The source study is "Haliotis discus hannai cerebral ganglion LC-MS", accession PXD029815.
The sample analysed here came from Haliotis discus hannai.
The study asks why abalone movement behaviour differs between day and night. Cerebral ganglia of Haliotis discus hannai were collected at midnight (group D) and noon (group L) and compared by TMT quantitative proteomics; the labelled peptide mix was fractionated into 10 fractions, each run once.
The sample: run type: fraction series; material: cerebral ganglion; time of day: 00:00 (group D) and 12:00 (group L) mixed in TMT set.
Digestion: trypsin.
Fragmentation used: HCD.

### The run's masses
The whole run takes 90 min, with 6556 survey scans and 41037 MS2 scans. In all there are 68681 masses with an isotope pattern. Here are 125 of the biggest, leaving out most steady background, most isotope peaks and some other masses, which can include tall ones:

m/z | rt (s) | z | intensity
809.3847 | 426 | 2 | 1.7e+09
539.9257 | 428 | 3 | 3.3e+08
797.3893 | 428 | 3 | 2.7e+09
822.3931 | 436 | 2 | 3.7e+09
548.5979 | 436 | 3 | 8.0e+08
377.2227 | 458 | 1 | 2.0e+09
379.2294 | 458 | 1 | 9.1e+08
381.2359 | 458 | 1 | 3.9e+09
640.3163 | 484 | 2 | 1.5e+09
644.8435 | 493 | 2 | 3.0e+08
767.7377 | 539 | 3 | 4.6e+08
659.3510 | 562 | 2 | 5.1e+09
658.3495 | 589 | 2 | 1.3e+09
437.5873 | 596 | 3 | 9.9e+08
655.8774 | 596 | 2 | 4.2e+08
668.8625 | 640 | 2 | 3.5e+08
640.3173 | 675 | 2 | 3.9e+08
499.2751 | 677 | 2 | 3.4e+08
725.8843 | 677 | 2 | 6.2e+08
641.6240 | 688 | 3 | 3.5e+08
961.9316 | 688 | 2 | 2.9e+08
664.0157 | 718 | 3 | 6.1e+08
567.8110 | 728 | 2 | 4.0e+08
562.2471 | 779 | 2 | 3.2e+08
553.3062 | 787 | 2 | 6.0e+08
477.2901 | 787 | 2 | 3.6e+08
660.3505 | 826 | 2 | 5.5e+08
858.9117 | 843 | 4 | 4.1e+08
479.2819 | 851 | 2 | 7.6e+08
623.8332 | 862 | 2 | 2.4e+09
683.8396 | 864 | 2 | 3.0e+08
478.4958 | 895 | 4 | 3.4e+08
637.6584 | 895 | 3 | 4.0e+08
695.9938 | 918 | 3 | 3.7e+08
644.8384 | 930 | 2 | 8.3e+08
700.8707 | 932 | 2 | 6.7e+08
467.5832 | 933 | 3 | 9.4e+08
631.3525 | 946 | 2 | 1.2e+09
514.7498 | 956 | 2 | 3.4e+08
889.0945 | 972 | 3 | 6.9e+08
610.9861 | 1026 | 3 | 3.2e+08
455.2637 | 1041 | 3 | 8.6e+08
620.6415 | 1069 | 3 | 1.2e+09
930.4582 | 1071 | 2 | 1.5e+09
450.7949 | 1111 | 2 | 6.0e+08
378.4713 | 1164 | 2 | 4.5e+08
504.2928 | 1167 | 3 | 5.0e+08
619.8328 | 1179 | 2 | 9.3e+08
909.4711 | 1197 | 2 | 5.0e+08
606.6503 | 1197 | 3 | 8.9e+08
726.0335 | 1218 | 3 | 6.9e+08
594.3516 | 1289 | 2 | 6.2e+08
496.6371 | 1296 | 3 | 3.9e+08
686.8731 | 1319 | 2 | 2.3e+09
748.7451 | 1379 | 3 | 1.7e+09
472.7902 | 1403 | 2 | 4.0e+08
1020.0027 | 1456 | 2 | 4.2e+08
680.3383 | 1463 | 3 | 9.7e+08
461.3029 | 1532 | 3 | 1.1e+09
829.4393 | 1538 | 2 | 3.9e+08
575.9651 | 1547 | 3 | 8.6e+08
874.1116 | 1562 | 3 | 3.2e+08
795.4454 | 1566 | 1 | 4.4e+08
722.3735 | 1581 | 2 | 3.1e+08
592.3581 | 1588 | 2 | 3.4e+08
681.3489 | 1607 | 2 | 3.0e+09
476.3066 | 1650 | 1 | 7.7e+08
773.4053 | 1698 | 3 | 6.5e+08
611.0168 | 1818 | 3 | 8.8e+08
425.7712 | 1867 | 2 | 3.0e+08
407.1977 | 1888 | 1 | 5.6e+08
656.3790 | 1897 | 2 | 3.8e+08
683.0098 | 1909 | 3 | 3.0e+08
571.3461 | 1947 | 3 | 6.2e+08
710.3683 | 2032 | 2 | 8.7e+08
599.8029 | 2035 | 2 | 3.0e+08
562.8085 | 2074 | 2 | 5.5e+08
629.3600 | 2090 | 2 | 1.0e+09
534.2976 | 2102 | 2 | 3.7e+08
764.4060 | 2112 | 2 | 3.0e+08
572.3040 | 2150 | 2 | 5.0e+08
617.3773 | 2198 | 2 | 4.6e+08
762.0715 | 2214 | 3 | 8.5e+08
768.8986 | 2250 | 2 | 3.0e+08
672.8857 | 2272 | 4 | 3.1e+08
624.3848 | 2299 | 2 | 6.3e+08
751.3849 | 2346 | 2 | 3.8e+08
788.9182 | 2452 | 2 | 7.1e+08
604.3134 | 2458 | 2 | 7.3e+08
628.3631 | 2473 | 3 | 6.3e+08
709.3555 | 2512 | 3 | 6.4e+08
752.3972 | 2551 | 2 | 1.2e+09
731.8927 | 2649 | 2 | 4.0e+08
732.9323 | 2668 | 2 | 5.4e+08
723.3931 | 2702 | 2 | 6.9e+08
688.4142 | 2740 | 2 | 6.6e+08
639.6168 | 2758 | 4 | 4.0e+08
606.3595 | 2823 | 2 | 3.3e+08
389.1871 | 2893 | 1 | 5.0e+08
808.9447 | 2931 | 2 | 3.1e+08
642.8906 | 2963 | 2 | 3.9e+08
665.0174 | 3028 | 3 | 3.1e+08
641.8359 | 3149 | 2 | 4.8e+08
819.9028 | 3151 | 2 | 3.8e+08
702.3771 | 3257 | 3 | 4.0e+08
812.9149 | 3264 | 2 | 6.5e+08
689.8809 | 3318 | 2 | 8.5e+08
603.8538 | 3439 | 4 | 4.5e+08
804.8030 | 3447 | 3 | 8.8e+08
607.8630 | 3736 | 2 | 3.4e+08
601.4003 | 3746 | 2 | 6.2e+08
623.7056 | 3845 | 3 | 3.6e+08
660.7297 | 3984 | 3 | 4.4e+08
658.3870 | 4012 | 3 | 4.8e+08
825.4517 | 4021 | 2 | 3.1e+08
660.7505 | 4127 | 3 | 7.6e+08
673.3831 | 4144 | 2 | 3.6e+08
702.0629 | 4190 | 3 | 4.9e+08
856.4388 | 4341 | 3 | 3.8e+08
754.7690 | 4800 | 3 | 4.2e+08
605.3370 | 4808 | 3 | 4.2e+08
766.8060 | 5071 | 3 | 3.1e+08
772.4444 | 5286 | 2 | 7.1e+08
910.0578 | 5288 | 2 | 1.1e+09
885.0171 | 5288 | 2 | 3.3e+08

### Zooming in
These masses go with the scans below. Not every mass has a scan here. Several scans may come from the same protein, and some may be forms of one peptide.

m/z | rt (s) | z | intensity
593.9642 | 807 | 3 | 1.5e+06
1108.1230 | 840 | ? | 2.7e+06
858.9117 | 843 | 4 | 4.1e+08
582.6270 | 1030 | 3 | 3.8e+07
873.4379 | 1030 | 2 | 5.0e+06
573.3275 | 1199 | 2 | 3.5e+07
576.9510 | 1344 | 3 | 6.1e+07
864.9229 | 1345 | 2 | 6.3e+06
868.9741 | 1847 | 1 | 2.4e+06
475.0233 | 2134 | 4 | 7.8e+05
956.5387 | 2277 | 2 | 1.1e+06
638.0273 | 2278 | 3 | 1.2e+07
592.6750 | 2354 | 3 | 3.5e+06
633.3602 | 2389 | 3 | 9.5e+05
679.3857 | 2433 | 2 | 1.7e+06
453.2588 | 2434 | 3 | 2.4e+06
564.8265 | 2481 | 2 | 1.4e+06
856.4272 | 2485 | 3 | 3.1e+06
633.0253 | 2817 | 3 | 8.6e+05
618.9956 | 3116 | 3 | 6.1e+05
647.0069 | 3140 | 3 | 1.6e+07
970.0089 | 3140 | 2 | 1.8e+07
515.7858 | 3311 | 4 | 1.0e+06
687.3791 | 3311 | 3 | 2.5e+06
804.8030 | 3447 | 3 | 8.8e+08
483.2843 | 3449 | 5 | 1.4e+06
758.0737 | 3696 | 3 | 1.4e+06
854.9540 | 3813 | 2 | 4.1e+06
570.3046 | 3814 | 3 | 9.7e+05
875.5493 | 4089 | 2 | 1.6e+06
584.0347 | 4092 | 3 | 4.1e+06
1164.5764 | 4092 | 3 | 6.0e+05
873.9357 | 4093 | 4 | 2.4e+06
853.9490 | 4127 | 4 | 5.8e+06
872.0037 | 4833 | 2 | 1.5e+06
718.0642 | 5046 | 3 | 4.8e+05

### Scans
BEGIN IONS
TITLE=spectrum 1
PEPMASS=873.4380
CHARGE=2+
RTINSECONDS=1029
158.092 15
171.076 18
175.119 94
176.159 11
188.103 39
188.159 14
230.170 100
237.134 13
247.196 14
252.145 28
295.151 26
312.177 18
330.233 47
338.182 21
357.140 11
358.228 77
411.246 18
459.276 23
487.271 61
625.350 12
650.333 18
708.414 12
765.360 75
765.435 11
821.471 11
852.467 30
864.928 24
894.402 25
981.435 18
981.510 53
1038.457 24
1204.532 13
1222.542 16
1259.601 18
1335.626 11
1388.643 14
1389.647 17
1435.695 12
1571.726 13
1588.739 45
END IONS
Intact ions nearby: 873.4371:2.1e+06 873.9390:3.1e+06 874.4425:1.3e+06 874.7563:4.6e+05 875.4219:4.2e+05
Candidate: (tmt)-QEYDESGPSIVHR
P(correct): 99%
Alternative assignments: none close
Assigned peaks:
  158.092 y1-NH3
  175.119 y1
  230.170 tag ion
  237.134 internal VH
  295.151 y2-NH3
  312.177 y2
  330.233 a1
  358.228 b1
  411.246 y3
  459.276 a2
  487.271 b2
  650.333 b3
  708.414 y6
  765.360 b4
  765.435 y7
  852.467 y8
  864.928 parent-NH3++
  894.402 b5
  981.435 b6
  981.510 y9
  1038.457 b7
  1204.532 b9-H2O
  1222.542 b9
  1259.601 y11
  1335.626 b10
  1388.643 y12
  1389.647 y12 iso1

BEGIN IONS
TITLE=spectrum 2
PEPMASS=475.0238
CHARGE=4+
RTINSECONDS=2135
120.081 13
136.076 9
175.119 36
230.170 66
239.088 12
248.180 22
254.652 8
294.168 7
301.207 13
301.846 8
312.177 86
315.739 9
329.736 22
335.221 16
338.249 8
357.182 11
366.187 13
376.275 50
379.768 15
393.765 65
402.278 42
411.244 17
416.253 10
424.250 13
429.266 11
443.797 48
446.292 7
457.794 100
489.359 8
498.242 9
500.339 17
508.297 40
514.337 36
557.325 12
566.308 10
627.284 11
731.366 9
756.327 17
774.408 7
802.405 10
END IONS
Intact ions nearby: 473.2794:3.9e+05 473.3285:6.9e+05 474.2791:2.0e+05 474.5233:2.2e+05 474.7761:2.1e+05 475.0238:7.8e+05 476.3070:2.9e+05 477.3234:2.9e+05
Candidate: (tmt)-K(tmt)AQQLIEEADHR with an M+1 precursor
P(correct): 99%
Alternative assignments: none close
Assigned peaks:
  175.119 y1
  230.170 tag ion
  294.168 y2-H2O
  312.177 y2
  329.736 b2++
  393.765 b3++
  457.794 b4++
  498.242 y4
  514.337 b5++
  627.284 y5
  756.327 y6

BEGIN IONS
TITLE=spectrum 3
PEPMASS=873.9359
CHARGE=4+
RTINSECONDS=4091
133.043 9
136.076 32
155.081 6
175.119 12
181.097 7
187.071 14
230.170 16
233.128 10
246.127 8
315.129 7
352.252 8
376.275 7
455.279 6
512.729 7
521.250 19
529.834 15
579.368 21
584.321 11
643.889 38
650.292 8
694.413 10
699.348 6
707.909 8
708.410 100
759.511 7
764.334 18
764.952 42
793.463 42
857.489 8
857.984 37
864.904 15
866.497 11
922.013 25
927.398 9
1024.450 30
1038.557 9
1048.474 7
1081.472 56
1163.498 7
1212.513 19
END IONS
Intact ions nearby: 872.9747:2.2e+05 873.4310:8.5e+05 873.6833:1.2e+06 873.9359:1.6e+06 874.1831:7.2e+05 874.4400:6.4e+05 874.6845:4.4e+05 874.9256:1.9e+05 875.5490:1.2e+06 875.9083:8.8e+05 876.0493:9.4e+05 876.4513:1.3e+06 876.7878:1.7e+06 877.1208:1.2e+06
Candidate: (tmt)-TK(tmt)APTTVEELGEQYC(cam)LMGPYNESC(cam)VR with an M+2 precursor
P(correct): 99%
Alternative assignments: none close
Assigned peaks:
  133.043 immonium C(cam)
  136.076 immonium Y
  155.081 internal GP
  175.119 y1
  187.071 internal GE
  230.170 tag ion
  315.129 internal GEQ
  512.729 y8++
  521.250 y4
  529.834 b6++
  579.368 b7++
  643.889 b8++
  650.292 y5
  708.410 b9++
  759.511 b3
  764.334 y6
  764.952 b10++
  793.463 b11++
  857.984 b12++
  922.013 b13++
  927.398 y7
  1024.450 y8
  1081.472 y9
  1212.513 y10

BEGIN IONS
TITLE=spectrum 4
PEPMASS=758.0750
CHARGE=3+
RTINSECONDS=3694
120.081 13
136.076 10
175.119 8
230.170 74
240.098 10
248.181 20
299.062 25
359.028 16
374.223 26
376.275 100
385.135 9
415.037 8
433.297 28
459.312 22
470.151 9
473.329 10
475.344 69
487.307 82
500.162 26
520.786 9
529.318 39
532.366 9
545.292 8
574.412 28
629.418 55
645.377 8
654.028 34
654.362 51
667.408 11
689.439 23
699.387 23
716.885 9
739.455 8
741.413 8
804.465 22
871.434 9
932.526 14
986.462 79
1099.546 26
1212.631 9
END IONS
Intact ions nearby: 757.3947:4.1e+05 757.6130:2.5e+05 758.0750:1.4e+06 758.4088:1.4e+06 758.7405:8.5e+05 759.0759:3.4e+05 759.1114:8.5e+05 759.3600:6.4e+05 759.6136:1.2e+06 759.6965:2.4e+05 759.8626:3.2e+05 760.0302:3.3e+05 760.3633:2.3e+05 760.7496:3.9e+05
Candidate: (tmt)-GSIPN(deam)GDDLLQQDDVVK(tmt)
P(correct): 98%
Alternative assignments: none close
Assigned peaks:
  230.170 tag ion
  374.223 b2
  376.275 y1
  385.135 internal PN(deam)GD
  459.312 a3
  475.344 y2
  487.307 b3
  500.162 internal PN(deam)GDD
  574.412 y3
  689.439 y4
  699.387 b5
  804.465 y5
  871.434 b7
  932.526 y6
  986.462 b8
  1099.546 b9
  1212.631 b10

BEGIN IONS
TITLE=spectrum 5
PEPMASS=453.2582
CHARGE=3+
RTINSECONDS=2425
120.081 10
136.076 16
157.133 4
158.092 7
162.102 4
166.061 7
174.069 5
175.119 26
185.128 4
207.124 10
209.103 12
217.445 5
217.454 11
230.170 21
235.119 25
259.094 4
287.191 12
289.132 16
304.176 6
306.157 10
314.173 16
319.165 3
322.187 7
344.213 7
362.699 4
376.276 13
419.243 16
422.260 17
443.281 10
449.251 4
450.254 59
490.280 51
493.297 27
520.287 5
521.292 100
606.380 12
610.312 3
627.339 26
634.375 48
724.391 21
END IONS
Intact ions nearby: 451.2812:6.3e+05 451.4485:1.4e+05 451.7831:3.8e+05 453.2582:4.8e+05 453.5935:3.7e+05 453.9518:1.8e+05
Candidate: (tmt)-GYALPHAIMR
P(correct): 99%
Alternative assignments: none close
Assigned peaks:
  136.076 immonium Y
  157.133 internal AL-CO
  158.092 y1-NH3
  175.119 y1
  185.128 internal AL
  207.124 internal PH-CO
  209.103 internal HA
  230.170 tag ion
  235.119 internal PH
  287.191 b1
  289.132 y2-NH3
  306.157 y2
  314.173 y5++
  322.187 internal HAI
  362.699 y6++
  419.243 y3
  422.260 a2
  450.254 b2
  490.280 y4
  493.297 a3
  521.292 b3
  606.380 a4
  610.312 y5-NH3
  627.339 y5
  634.375 b4
  724.391 y6

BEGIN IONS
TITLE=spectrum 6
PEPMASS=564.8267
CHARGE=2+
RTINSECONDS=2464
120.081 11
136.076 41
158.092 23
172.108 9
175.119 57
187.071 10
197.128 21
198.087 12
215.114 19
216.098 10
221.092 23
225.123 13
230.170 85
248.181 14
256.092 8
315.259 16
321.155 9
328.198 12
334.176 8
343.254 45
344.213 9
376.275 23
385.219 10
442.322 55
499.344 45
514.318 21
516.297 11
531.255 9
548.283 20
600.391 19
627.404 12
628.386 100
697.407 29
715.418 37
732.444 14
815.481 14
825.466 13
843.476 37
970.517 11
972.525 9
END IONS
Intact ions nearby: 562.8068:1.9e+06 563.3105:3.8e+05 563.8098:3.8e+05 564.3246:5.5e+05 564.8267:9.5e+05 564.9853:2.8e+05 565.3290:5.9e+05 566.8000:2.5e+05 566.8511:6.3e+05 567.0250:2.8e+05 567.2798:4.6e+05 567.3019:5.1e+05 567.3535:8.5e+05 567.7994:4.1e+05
Candidate: (tmt)-NLGIYYR with an M+1 precursor
P(correct): 95%
Alternative assignments: none close
Assigned peaks:
  136.076 immonium Y
  158.092 y1-NH3
  175.119 y1
  230.170 tag ion
  321.155 y2-NH3
  344.213 b1
  514.318 b3
  627.404 b4

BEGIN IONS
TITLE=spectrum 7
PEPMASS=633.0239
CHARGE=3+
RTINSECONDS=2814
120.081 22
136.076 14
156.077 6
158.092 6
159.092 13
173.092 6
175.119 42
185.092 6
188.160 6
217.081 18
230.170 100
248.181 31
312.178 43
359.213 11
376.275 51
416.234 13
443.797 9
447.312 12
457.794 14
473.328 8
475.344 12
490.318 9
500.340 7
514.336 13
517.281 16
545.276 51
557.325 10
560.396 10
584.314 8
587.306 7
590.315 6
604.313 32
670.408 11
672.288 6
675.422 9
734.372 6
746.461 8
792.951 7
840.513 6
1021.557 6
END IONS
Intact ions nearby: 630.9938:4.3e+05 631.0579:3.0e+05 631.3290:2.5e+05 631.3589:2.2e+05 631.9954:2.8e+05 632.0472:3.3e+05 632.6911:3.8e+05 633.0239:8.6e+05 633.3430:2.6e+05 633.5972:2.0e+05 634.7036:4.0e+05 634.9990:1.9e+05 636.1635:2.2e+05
Candidate: (tmt)-K(tmt)AQQLIEEADHR with an M+1 precursor
P(correct): 50%
Alternative assignments: none close
Assigned peaks:
  158.092 y1-NH3
  175.119 y1
  230.170 tag ion
  312.178 y2
  457.794 b4++
  514.336 b5++
  792.951 b10++

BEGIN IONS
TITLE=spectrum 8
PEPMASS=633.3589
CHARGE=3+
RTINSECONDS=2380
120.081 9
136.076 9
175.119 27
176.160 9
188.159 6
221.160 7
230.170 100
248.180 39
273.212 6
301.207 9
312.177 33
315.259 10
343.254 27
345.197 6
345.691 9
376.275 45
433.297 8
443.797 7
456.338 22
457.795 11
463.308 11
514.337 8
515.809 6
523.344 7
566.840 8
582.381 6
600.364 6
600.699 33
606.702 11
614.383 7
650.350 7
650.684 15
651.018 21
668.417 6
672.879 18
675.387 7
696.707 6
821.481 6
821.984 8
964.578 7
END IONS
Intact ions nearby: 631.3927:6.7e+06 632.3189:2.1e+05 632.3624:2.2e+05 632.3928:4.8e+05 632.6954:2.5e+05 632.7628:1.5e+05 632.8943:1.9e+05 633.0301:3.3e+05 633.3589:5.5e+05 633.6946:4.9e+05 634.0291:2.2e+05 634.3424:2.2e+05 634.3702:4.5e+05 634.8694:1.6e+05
Candidate: (tmt)-K(tmt)AQQLIEEADHR with an M+2 precursor
P(correct): 45%
Alternative assignments: none close
Assigned peaks:
  175.119 y1
  230.170 tag ion
  312.177 y2
  457.795 b4++
  514.337 b5++

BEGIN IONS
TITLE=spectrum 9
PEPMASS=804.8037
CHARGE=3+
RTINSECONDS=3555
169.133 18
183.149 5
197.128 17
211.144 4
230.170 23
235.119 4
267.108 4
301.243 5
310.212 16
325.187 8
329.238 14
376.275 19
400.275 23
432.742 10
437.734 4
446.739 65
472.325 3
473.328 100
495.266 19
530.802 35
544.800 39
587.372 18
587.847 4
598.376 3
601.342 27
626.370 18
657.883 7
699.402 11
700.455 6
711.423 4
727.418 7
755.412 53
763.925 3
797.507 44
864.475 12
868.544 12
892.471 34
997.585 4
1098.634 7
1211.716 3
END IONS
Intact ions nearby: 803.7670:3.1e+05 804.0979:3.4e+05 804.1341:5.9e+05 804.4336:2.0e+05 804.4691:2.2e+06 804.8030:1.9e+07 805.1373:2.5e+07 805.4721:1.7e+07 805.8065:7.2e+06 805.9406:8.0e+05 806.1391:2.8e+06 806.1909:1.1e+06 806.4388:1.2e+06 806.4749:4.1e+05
Candidate: (tmt)-VAPEEHPVLLTEAPLNPK(tmt)
P(correct): 99%
Alternative assignments: none close
Assigned peaks:
  169.133 internal PV-CO
  183.149 internal PL-CO
  197.128 internal PV
  211.144 internal PL
  230.170 tag ion
  235.119 internal HP
  267.108 internal EH
  301.243 a1
  310.212 internal PVL
  325.187 internal PLN
  329.238 b1
  376.275 y1
  400.275 b2
  437.734 b6-H2O++
  446.739 b6++
  473.328 y2
  495.266 b7++
  544.800 b8++
  587.372 y3
  598.376 a4
  601.342 b9++
  626.370 b4
  657.883 b10++
  699.402 b11-H2O++
  700.455 y4
  727.418 a5
  755.412 b5
  763.925 b12-H2O++
  797.507 y5
  864.475 a6
  868.544 y6
  892.471 b6
  997.585 y7
  1098.634 y8
  1211.716 y9

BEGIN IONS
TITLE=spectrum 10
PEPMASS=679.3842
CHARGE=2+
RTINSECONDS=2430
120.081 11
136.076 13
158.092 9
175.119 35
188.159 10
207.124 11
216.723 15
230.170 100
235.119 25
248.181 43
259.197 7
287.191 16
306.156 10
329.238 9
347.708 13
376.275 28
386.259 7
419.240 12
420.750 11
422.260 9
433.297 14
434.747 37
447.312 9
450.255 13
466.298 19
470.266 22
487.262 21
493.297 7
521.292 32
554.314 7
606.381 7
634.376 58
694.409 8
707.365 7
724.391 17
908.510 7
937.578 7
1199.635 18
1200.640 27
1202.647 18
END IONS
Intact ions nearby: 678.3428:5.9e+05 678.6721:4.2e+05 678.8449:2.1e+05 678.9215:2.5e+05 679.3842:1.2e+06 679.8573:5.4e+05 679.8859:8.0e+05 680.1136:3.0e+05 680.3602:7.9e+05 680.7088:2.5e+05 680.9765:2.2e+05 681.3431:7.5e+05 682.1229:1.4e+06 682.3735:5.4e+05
The same neutral mass as scan 5, in a different charge state and at about the same time. Shared peaks include scan 5's b1, b2, b3, b4, y1, y2, y3 and y6.
Candidate: (tmt)-GYALPHAIMR
P(correct): 99%
Alternative assignments: none close
Assigned peaks:
  136.076 immonium Y
  158.092 y1-NH3
  175.119 y1
  207.124 internal PH-CO
  230.170 tag ion
  235.119 internal PH
  259.197 a1
  287.191 b1
  306.156 y2
  419.240 y3
  422.260 a2
  434.747 b6++
  450.255 b2
  470.266 b7++
  493.297 a3
  521.292 b3
  606.381 a4
  634.376 b4
  707.365 y6-NH3
  724.391 y6
  908.510 y8

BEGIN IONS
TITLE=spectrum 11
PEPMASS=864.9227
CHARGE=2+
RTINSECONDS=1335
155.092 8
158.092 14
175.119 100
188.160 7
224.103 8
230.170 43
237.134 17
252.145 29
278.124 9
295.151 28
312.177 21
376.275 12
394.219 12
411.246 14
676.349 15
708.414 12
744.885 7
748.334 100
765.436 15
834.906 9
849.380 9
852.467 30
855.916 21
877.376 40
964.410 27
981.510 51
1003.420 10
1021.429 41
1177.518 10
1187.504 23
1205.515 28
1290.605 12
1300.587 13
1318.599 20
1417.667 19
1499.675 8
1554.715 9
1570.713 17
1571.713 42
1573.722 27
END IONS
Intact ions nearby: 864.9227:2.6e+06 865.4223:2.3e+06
Against scan 1, the neutral mass is about 17.03 Da lighter. Recurring here: scan 1's y1, y2, y3, y6, y7, y8 and y9. Moved by the same mass: scan 1's b4 to 748.334, b5 to 877.376, b6 to 964.410, b7 to 1021.429, b9 to 1205.515.
Candidate: (tmt)-Q(-nh3)EYDESGPSIVHR
P(correct): 70%
Alternative assignments: none close
Assigned peaks:
  158.092 y1-NH3
  175.119 y1
  230.170 tag ion
  237.134 internal VH
  295.151 y2-NH3
  312.177 y2
  394.219 y3-NH3
  411.246 y3
  708.414 y6
  748.334 b4
  765.436 y7
  849.380 a5
  852.467 y8
  855.916 parent-H2O++
  877.376 b5
  964.410 b6
  981.510 y9
  1003.420 b7-H2O
  1021.429 b7
  1177.518 a9
  1187.504 b9-H2O
  1205.515 b9
  1290.605 a10
  1300.587 b10-H2O
  1318.599 b10
  1417.667 b11
  1554.715 b12

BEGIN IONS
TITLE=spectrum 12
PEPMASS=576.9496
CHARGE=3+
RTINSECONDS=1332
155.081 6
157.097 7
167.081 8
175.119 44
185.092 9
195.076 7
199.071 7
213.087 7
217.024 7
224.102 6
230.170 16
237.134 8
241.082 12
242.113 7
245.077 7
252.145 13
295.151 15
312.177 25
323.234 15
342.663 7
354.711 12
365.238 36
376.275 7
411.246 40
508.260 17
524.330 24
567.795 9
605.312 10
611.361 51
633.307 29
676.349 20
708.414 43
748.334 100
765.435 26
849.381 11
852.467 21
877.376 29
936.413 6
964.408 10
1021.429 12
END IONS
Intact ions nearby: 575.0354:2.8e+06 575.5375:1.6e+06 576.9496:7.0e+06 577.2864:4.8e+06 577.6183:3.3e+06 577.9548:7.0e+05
Against scan 1, the neutral mass is about 17.03 Da lighter. Shared peaks include that scan's y1, y2, y3, y6, y7 and y8. Moved by the same mass: scan 1's b3 to 633.307, b4 to 748.334, b5 to 877.376, b6 to 964.408, b7 to 1021.429.
Candidate: (tmt)-Q(-nh3)EYDESGPSIVHR
P(correct): 70%
Alternative assignments: none close
Assigned peaks:
  155.081 internal GP
  157.097 internal PS-CO
  167.081 internal PS-H2O
  175.119 y1
  185.092 internal PS
  224.102 internal SGP-H2O
  230.170 tag ion
  237.134 internal VH
  242.113 internal SGP
  245.077 internal DE
  295.151 y2-NH3
  312.177 y2
  354.711 y6++
  411.246 y3
  524.330 y4
  605.312 a3
  611.361 y5
  633.307 b3
  708.414 y6
  748.334 b4
  765.435 y7
  849.381 a5
  852.467 y8
  877.376 b5
  936.413 a6
  964.408 b6
  1021.429 b7

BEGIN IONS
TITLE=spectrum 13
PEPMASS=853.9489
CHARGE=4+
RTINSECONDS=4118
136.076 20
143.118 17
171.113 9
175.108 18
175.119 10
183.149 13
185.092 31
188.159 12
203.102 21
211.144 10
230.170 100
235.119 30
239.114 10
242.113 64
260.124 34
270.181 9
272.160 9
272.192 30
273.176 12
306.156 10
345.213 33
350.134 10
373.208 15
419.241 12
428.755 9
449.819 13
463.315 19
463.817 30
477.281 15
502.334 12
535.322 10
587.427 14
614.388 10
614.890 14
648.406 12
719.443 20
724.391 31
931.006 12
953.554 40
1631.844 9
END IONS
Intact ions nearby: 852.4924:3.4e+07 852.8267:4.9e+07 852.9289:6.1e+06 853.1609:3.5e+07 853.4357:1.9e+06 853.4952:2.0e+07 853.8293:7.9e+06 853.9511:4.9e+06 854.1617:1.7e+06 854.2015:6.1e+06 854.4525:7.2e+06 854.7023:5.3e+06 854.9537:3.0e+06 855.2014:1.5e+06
Compared with scan 10, the neutral mass is about 2055.01 Da heavier. Shared peaks include scan 10's y1, y2, y3 and y6.
Candidate: (tmt)-TTGIVLDSGDGVTHTVPIYEGYALPHAIMR
P(correct): 60%
Alternative assignments: none close
Assigned peaks:
  136.076 immonium Y
  175.119 y1
  230.170 tag ion
  306.156 y2
  419.241 y3
  724.391 y6

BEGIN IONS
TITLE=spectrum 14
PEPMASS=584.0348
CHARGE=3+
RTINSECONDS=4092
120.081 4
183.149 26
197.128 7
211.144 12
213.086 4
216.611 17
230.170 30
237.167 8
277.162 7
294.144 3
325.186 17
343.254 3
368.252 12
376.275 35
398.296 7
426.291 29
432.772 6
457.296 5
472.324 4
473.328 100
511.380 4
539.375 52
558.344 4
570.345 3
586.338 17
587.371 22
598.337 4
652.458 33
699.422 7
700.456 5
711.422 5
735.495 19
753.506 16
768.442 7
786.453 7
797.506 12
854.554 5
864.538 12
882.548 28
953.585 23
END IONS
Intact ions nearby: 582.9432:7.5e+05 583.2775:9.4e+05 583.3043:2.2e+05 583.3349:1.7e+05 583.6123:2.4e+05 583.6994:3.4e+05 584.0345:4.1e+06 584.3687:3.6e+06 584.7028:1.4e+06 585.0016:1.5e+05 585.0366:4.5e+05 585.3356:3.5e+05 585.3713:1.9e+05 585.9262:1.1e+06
Relative to scan 9, the neutral mass is about 662.31 Da lighter. Shared peaks include scan 9's y1, y2, y3, y4 and y5.
Candidate: (tmt)-PVLLTEAPLNPK(tmt)
P(correct): 99%
Alternative assignments: none close
Assigned peaks:
  183.149 internal PL-CO
  211.144 internal PL
  230.170 tag ion
  237.167 y2++
  325.186 internal PLN
  376.275 y1
  398.296 a2
  426.291 b2
  473.328 y2
  511.380 a3
  539.375 b3
  570.345 y3-NH3
  587.371 y3
  652.458 b4
  700.456 y4
  735.495 b5-H2O
  753.506 b5
  797.506 y5
  854.554 a6
  864.538 b6-H2O
  882.548 b6
  953.585 b7

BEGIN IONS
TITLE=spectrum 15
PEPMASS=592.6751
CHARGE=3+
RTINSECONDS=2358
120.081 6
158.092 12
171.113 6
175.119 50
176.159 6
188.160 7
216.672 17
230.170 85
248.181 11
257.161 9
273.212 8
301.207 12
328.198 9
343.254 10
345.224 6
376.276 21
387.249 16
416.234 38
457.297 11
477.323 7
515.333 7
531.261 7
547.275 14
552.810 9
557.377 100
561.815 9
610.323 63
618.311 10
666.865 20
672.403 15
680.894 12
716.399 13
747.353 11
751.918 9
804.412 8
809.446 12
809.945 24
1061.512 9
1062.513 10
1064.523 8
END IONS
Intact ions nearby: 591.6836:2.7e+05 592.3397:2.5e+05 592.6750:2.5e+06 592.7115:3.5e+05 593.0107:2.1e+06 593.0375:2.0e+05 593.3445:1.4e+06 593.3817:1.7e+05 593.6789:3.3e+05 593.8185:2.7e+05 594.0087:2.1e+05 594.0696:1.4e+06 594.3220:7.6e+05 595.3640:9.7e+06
Candidate: (tmt)-ADMAEK(tmt)N(deam)LVAVR
P(correct): 99%
Alternative assignments: none close
Assigned peaks:
  158.092 y1-NH3
  171.113 internal VA
  175.119 y1
  230.170 tag ion
  257.161 y2-NH3
  273.212 a1
  301.207 b1
  328.198 y3-NH3
  345.224 y3
  416.234 b2
  515.333 y7++
  547.275 b3
  552.810 b6++
  557.377 y5
  610.323 b7++
  618.311 b4
  666.865 b8++
  672.403 y6
  680.894 y10++
  716.399 b9++
  747.353 b5
  751.918 b10++

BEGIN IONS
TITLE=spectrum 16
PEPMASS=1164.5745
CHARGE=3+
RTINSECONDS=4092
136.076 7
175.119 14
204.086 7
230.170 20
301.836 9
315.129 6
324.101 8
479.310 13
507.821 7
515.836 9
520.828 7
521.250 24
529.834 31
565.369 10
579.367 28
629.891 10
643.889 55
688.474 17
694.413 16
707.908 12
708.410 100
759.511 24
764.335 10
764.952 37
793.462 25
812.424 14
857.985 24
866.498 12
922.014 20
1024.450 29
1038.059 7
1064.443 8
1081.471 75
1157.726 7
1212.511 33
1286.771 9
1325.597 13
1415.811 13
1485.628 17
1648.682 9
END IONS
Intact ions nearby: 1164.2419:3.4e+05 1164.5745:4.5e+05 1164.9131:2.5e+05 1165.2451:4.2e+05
Candidate: (tmt)-TK(tmt)APTTVEELGEQYC(cam)LMGPYNESC(cam)VR with an M+1 precursor
P(correct): 99%
Alternative assignments: none close
Assigned peaks:
  136.076 immonium Y
  175.119 y1
  230.170 tag ion
  315.129 internal GEQ
  324.101 internal YC(cam)
  479.310 b5++
  520.828 b6-H2O++
  521.250 y4
  529.834 b6++
  579.367 b7++
  643.889 b8++
  688.474 b2
  708.410 b9++
  759.511 b3
  764.335 y6
  764.952 b10++
  793.462 b11++
  857.985 b12++
  922.014 b13++
  1024.450 y8
  1064.443 y9-NH3
  1081.471 y9
  1157.726 b7
  1212.511 y10
  1286.771 b8
  1325.597 y11
  1415.811 b9
  1485.628 y12
  1648.682 y13

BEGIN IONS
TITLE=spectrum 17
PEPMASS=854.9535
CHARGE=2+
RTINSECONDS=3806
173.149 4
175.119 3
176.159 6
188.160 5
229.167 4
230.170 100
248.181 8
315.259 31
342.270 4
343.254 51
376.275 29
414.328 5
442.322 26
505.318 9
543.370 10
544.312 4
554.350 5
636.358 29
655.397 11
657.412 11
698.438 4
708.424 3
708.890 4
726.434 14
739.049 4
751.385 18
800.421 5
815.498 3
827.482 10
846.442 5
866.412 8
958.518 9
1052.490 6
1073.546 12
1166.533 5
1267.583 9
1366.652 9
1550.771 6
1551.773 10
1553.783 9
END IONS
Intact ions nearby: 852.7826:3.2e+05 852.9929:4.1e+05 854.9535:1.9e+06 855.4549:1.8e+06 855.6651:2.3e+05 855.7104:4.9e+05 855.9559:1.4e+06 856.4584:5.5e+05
Candidate: (tmt)-IVTNWDDMEK(tmt)
P(correct): 99%
Alternative assignments: none close
Assigned peaks:
  230.170 tag ion
  315.259 a1
  343.254 b1
  376.275 y1
  414.328 a2
  442.322 b2
  505.318 y2
  543.370 b3
  636.358 y3
  657.412 b4
  751.385 y4
  846.442 parent-NH3++
  866.412 y5
  958.518 b6
  1052.490 y6
  1073.546 b7
  1166.533 y7
  1267.583 y8
  1366.652 y9

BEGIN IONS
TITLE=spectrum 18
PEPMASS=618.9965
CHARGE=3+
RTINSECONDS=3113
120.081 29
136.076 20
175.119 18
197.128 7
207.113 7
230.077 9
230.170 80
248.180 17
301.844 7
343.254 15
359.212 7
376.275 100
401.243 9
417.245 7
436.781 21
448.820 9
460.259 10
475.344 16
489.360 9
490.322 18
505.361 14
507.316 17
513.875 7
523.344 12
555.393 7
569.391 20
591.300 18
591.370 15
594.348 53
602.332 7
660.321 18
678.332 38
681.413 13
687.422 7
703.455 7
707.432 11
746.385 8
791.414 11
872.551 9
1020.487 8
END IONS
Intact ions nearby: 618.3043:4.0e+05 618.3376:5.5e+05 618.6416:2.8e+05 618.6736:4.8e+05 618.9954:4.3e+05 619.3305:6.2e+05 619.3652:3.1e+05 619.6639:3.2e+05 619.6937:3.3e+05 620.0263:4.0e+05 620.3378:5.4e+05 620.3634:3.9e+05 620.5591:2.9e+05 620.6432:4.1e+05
Candidate: (tmt)-ETMSINDQLSMK(tmt)
P(correct): 99%
Alternative assignments: none close
Assigned peaks:
  230.077 internal ND
  230.170 tag ion
  359.212 b1
  376.275 y1
  460.259 b2
  507.316 y2
  591.300 b3
  594.348 y3
  660.321 b4-H2O
  678.332 b4
  707.432 y4
  791.414 b5
  1020.487 b7

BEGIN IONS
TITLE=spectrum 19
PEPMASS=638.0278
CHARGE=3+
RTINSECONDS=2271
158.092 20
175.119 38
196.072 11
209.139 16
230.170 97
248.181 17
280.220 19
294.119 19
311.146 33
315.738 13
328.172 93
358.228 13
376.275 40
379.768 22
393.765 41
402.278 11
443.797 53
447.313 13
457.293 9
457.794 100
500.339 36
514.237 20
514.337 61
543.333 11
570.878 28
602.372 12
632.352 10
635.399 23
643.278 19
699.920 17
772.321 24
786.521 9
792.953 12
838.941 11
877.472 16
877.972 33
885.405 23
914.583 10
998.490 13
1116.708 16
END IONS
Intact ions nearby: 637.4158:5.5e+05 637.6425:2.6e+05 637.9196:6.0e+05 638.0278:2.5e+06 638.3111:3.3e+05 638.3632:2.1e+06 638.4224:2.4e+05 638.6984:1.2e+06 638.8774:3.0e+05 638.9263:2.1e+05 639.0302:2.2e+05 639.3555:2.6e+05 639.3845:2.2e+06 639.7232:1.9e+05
Candidate: (tmt)-K(tmt)AQQLIEEADH(ox)R
P(correct): 90%
Alternative assignments: none close
Assigned peaks:
  158.092 y1-NH3
  175.119 y1
  230.170 tag ion
  311.146 y2-NH3
  328.172 y2
  393.765 b3++
  457.794 b4++
  514.237 y4
  514.337 b5++
  570.878 b6++
  632.352 parent-NH3+++
  635.399 b7++
  643.278 y5
  699.920 b8++
  772.321 y6
  786.521 b3
  792.953 b10++
  885.405 y7
  914.583 b4
  998.490 y8

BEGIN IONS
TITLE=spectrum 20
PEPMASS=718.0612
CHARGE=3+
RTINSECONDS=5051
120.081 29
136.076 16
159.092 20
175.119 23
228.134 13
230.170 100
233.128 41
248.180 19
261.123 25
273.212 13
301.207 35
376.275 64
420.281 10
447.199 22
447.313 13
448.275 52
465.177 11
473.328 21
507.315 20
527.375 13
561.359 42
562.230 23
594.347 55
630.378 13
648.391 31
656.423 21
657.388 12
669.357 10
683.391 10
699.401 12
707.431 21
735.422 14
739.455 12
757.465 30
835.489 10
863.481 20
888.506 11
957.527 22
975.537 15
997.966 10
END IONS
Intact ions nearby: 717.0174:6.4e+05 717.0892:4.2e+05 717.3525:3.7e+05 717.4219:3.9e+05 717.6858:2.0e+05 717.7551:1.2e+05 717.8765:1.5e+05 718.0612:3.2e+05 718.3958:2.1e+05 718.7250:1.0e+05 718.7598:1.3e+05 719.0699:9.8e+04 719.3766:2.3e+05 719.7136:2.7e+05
Compared with scan 18, the neutral mass is about 297.19 Da heavier. Shared peaks include scan 18's y1, y2, y3 and y4. Shifted by that mass: that scan's b2 to 757.465 (b5 here), b3 to 888.506 (b6 here), b4 to 975.537 (b7 here).
Candidate: (tmt)-ILAETMSINDQLSMK(tmt)
P(correct): 99%
Alternative assignments: none close
Assigned peaks:
  230.170 tag ion
  376.275 y1
  507.315 y2
  527.375 b3
  594.347 y3
  656.423 b4
  707.431 y4
  739.455 b5-H2O
  757.465 b5
  835.489 y5
  888.506 b6
  957.527 b7-H2O
  975.537 b7

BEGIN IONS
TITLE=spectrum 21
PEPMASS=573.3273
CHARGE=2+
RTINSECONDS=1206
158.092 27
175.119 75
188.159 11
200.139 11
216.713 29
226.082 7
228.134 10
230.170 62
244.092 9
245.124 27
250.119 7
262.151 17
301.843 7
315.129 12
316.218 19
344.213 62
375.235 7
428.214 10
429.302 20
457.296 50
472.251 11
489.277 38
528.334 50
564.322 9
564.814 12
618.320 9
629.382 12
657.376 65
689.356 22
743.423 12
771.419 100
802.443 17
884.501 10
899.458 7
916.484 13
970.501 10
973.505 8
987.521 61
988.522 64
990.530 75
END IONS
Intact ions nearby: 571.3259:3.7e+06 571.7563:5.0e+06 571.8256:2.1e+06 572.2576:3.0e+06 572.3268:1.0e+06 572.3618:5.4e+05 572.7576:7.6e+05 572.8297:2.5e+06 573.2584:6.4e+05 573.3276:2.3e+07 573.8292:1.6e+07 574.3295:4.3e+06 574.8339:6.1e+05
Candidate: (tmt)-NLAENISR
P(correct): 99%
Alternative assignments: none close
Assigned peaks:
  158.092 y1-NH3
  175.119 y1
  200.139 internal NI-CO
  226.082 internal EN-H2O
  228.134 internal NI
  230.170 tag ion
  244.092 internal EN
  245.124 y2-NH3
  262.151 y2
  315.129 internal AEN
  316.218 a1
  344.213 b1
  375.235 y3
  428.214 internal LAEN
  429.302 a2
  457.296 b2
  472.251 y4-NH3
  489.277 y4
  528.334 b3
  564.322 parent-H2O++
  564.814 parent-NH3++
  618.320 y5
  629.382 a4
  657.376 b4
  689.356 y6
  743.423 a5
  771.419 b5
  802.443 y7
  884.501 b6

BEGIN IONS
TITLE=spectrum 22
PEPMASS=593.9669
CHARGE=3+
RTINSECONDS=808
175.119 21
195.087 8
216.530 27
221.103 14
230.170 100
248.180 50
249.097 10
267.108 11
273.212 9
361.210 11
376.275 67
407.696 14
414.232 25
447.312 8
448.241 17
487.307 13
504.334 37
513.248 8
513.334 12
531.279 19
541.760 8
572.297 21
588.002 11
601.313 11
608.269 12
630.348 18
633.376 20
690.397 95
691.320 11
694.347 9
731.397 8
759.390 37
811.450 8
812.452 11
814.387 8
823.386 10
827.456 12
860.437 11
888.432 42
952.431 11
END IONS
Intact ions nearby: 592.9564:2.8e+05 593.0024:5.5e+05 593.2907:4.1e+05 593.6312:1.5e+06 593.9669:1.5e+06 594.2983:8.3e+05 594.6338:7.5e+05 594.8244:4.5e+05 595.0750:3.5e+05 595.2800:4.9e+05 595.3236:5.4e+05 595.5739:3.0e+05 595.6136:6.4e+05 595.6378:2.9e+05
Candidate: (tmt)-MSM(ox)VEEHGEQK(tmt) with an M+1 precursor
P(correct): 99%
Alternative assignments: none close
Assigned peaks:
  230.170 tag ion
  361.210 b1
  376.275 y1
  414.232 y5++
  448.241 b2
  487.307 y2-NH3
  504.334 y2
  531.279 b3-CH4SO
  572.297 parent-CH4SO+++
  630.348 b4-CH4SO
  633.376 y3
  690.397 y4
  694.347 b4
  759.390 b5-CH4SO
  823.386 b5
  827.456 y5
  888.432 b6-CH4SO
  952.431 b6

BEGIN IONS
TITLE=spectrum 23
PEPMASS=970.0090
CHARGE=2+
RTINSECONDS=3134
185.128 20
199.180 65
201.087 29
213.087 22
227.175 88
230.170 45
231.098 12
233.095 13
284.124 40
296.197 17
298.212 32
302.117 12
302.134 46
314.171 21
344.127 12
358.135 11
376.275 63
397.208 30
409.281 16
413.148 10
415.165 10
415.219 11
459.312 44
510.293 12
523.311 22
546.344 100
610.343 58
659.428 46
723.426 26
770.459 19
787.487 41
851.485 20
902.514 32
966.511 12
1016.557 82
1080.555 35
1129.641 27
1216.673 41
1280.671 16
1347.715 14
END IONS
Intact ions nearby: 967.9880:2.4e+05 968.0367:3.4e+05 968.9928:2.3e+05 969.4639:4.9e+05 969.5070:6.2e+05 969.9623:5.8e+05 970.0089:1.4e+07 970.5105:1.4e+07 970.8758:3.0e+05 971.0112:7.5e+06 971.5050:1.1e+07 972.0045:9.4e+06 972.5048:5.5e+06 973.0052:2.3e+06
Candidate: ILAETMSINDQLSM(ox)K(tmt)
P(correct): 99%
Alternative assignments: none close
Assigned peaks:
  199.180 a2
  227.175 b2
  230.170 tag ion
  284.124 internal AET-H2O
  298.212 b3
  302.134 internal AET
  314.171 internal LAE
  358.135 internal NDQ
  376.275 y1
  415.219 internal LAET
  459.312 y2-CH4SO
  510.293 b5-H2O
  523.311 y2
  546.344 y3-CH4SO
  610.343 y3
  659.428 y4-CH4SO
  723.426 y4
  787.487 y5-CH4SO
  851.485 y5
  902.514 y6-CH4SO
  966.511 y6
  1016.557 y7-CH4SO
  1080.555 y7
  1129.641 y8-CH4SO
  1216.673 y9-CH4SO
  1280.671 y9
  1347.715 y10-CH4SO

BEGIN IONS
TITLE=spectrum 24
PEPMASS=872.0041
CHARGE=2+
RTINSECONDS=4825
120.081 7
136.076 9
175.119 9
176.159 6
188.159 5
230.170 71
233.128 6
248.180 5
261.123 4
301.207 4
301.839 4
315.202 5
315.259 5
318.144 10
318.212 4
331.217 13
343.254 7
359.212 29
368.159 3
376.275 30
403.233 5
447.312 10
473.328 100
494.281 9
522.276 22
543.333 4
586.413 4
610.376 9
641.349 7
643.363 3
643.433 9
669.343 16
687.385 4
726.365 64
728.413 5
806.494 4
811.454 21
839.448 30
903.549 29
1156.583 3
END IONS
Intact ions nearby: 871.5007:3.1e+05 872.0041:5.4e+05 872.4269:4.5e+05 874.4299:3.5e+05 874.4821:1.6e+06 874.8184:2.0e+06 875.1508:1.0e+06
Candidate: (tmt)-EYFGIPYGLPK(tmt) with an M+1 precursor
P(correct): 99%
Alternative assignments: none close
Assigned peaks:
  120.081 immonium F
  136.076 immonium Y
  230.170 tag ion
  233.128 internal PY-CO
  261.123 internal PY
  318.144 internal PYG
  331.217 a1
  359.212 b1
  368.159 internal YFG
  376.275 y1
  473.328 y2
  494.281 a2
  522.276 b2
  586.413 y3
  641.349 a3
  643.433 y4
  669.343 b3
  726.365 b4
  806.494 y5
  811.454 a5
  839.448 b5
  903.549 y6
  1156.583 b8

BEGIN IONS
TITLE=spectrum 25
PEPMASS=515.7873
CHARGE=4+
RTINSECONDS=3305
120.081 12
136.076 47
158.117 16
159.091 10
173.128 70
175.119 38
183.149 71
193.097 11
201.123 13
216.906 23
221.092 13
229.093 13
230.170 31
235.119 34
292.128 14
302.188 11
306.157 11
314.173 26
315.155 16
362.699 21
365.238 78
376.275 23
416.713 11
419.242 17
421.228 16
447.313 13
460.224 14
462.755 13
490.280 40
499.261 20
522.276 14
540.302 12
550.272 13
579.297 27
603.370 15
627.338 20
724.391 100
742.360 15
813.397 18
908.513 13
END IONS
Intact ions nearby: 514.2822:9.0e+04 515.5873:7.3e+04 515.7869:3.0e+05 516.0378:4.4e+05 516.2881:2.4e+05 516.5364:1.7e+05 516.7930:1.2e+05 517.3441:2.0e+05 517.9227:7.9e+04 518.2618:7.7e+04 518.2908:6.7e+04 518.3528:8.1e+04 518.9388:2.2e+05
Against scan 10, the neutral mass is about 702.37 Da heavier. Shared peaks include that scan's y1, y2, y3, y6 and y8.
Candidate: (tmt)-TVPIYEGYALPHAIMR
P(correct): 90%
Alternative assignments: none close
Assigned peaks:
  136.076 immonium Y
  175.119 y1
  230.170 tag ion
  292.128 internal GYA
  306.157 y2
  314.173 y5++
  362.699 y6++
  419.242 y3
  490.280 y4
  627.338 y5
  724.391 y6
  908.513 y8

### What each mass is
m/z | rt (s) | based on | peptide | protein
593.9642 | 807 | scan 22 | (tmt)-MSM(ox)VEEHGEQK(tmt) with an M+1 precursor | Pyg
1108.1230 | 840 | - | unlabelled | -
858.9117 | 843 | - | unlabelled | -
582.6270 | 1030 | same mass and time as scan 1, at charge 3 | (tmt)-QEYDESGPSIVHR | Actin (Q6U1K1)
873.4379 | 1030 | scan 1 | (tmt)-QEYDESGPSIVHR | Actin (Q6U1K1)
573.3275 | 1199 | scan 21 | (tmt)-NLAENISR | Pyg
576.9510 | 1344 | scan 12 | (tmt)-Q(-nh3)EYDESGPSIVHR (uncertain) | Actin (Q6U1K1), if the peptide is right
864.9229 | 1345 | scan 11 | (tmt)-Q(-nh3)EYDESGPSIVHR (uncertain) | Actin (Q6U1K1), if the peptide is right
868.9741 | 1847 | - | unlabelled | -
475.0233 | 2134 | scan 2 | (tmt)-K(tmt)AQQLIEEADHR with an M+1 precursor | Paramyosin (A0A286QYA2)
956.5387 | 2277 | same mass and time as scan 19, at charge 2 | (tmt)-K(tmt)AQQLIEEADH(ox)R | Paramyosin (A0A286QYA2)
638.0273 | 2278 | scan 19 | (tmt)-K(tmt)AQQLIEEADH(ox)R | Paramyosin (A0A286QYA2)
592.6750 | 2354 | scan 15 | (tmt)-ADMAEK(tmt)N(deam)LVAVR | Paramyosin (A0A286QYA2)
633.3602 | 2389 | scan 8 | (tmt)-K(tmt)AQQLIEEADHR with an M+2 precursor (only a guess) | Paramyosin (A0A286QYA2), if the peptide is right
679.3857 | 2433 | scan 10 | (tmt)-GYALPHAIMR | Actin (Q6U1K1)
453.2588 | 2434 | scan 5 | (tmt)-GYALPHAIMR | Actin (Q6U1K1)
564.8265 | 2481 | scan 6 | (tmt)-NLGIYYR with an M+1 precursor | Gys
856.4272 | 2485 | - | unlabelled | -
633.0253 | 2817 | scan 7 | (tmt)-K(tmt)AQQLIEEADHR with an M+1 precursor (only a guess) | Paramyosin (A0A286QYA2), if the peptide is right
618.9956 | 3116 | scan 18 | (tmt)-ETMSINDQLSMK(tmt) | Paramyosin (A0A286QYA2)
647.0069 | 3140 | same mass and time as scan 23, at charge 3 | ILAETMSINDQLSM(ox)K(tmt) | Paramyosin (A0A286QYA2)
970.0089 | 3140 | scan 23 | ILAETMSINDQLSM(ox)K(tmt) | Paramyosin (A0A286QYA2)
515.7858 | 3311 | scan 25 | (tmt)-TVPIYEGYALPHAIMR | Actin (Q6U1K1)
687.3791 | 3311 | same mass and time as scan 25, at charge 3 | (tmt)-TVPIYEGYALPHAIMR | Actin (Q6U1K1)
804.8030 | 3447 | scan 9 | (tmt)-VAPEEHPVLLTEAPLNPK(tmt) | Actin (Q6U1K1)
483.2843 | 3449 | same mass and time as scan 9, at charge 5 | (tmt)-VAPEEHPVLLTEAPLNPK(tmt) | Actin (Q6U1K1)
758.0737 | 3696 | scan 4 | (tmt)-GSIPN(deam)GDDLLQQDDVVK(tmt) | Gys
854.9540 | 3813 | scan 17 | (tmt)-IVTNWDDMEK(tmt) | Actin (Q6U1K1)
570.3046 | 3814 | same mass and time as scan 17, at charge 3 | (tmt)-IVTNWDDMEK(tmt) | Actin (Q6U1K1)
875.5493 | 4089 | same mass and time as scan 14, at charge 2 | (tmt)-PVLLTEAPLNPK(tmt) | Actin (Q6U1K1)
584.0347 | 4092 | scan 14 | (tmt)-PVLLTEAPLNPK(tmt) | Actin (Q6U1K1)
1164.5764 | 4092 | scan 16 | (tmt)-TK(tmt)APTTVEELGEQYC(cam)LMGPYNESC(cam)VR with an M+1 precursor | Gys
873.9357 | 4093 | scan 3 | (tmt)-TK(tmt)APTTVEELGEQYC(cam)LMGPYNESC(cam)VR with an M+2 precursor | Gys
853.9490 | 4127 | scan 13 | (tmt)-TTGIVLDSGDGVTHTVPIYEGYALPHAIMR (uncertain) | Actin (Q6U1K1), if the peptide is right
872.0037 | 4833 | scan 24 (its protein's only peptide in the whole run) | (tmt)-EYFGIPYGLPK(tmt) with an M+1 precursor | Aminopeptidase (A0A1I9W307) (rests on one peptide)
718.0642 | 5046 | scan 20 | (tmt)-ILAETMSINDQLSMK(tmt) | Paramyosin (A0A286QYA2)

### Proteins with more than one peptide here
- Scans 1, 5, 9, 10, 14, 17 and 25: 6 peptides of Actin (Q6U1K1, Haliotis discus). These scans cover residues 76-85, 97-114, 163-178 and 361-373 of its 376 residues. Scans 11, 12 and 13 may belong here too.
- Scans 2, 15, 18, 19, 20 and 23: 4 peptides of Paramyosin (A0A286QYA2, Haliotis discus). These scans cover residues 783-797 and 821-844 of its 860 residues. Scans 7 and 8 may belong here too.
- Scans 3, 4, 6 and 16: 3 peptides of Glycogen [starch] synthase (Gys, A0A4P2VNX2, Haliotis discus). These scans cover residues 58-83, 420-436 and 609-615 of its 681 residues.
- Scans 21 and 22: 2 peptides of Alpha-1,4 glucan phosphorylase (Pyg, A0A4P2VS78, Haliotis discus). These scans cover residues 272-279 and 430-440 of its 853 residues.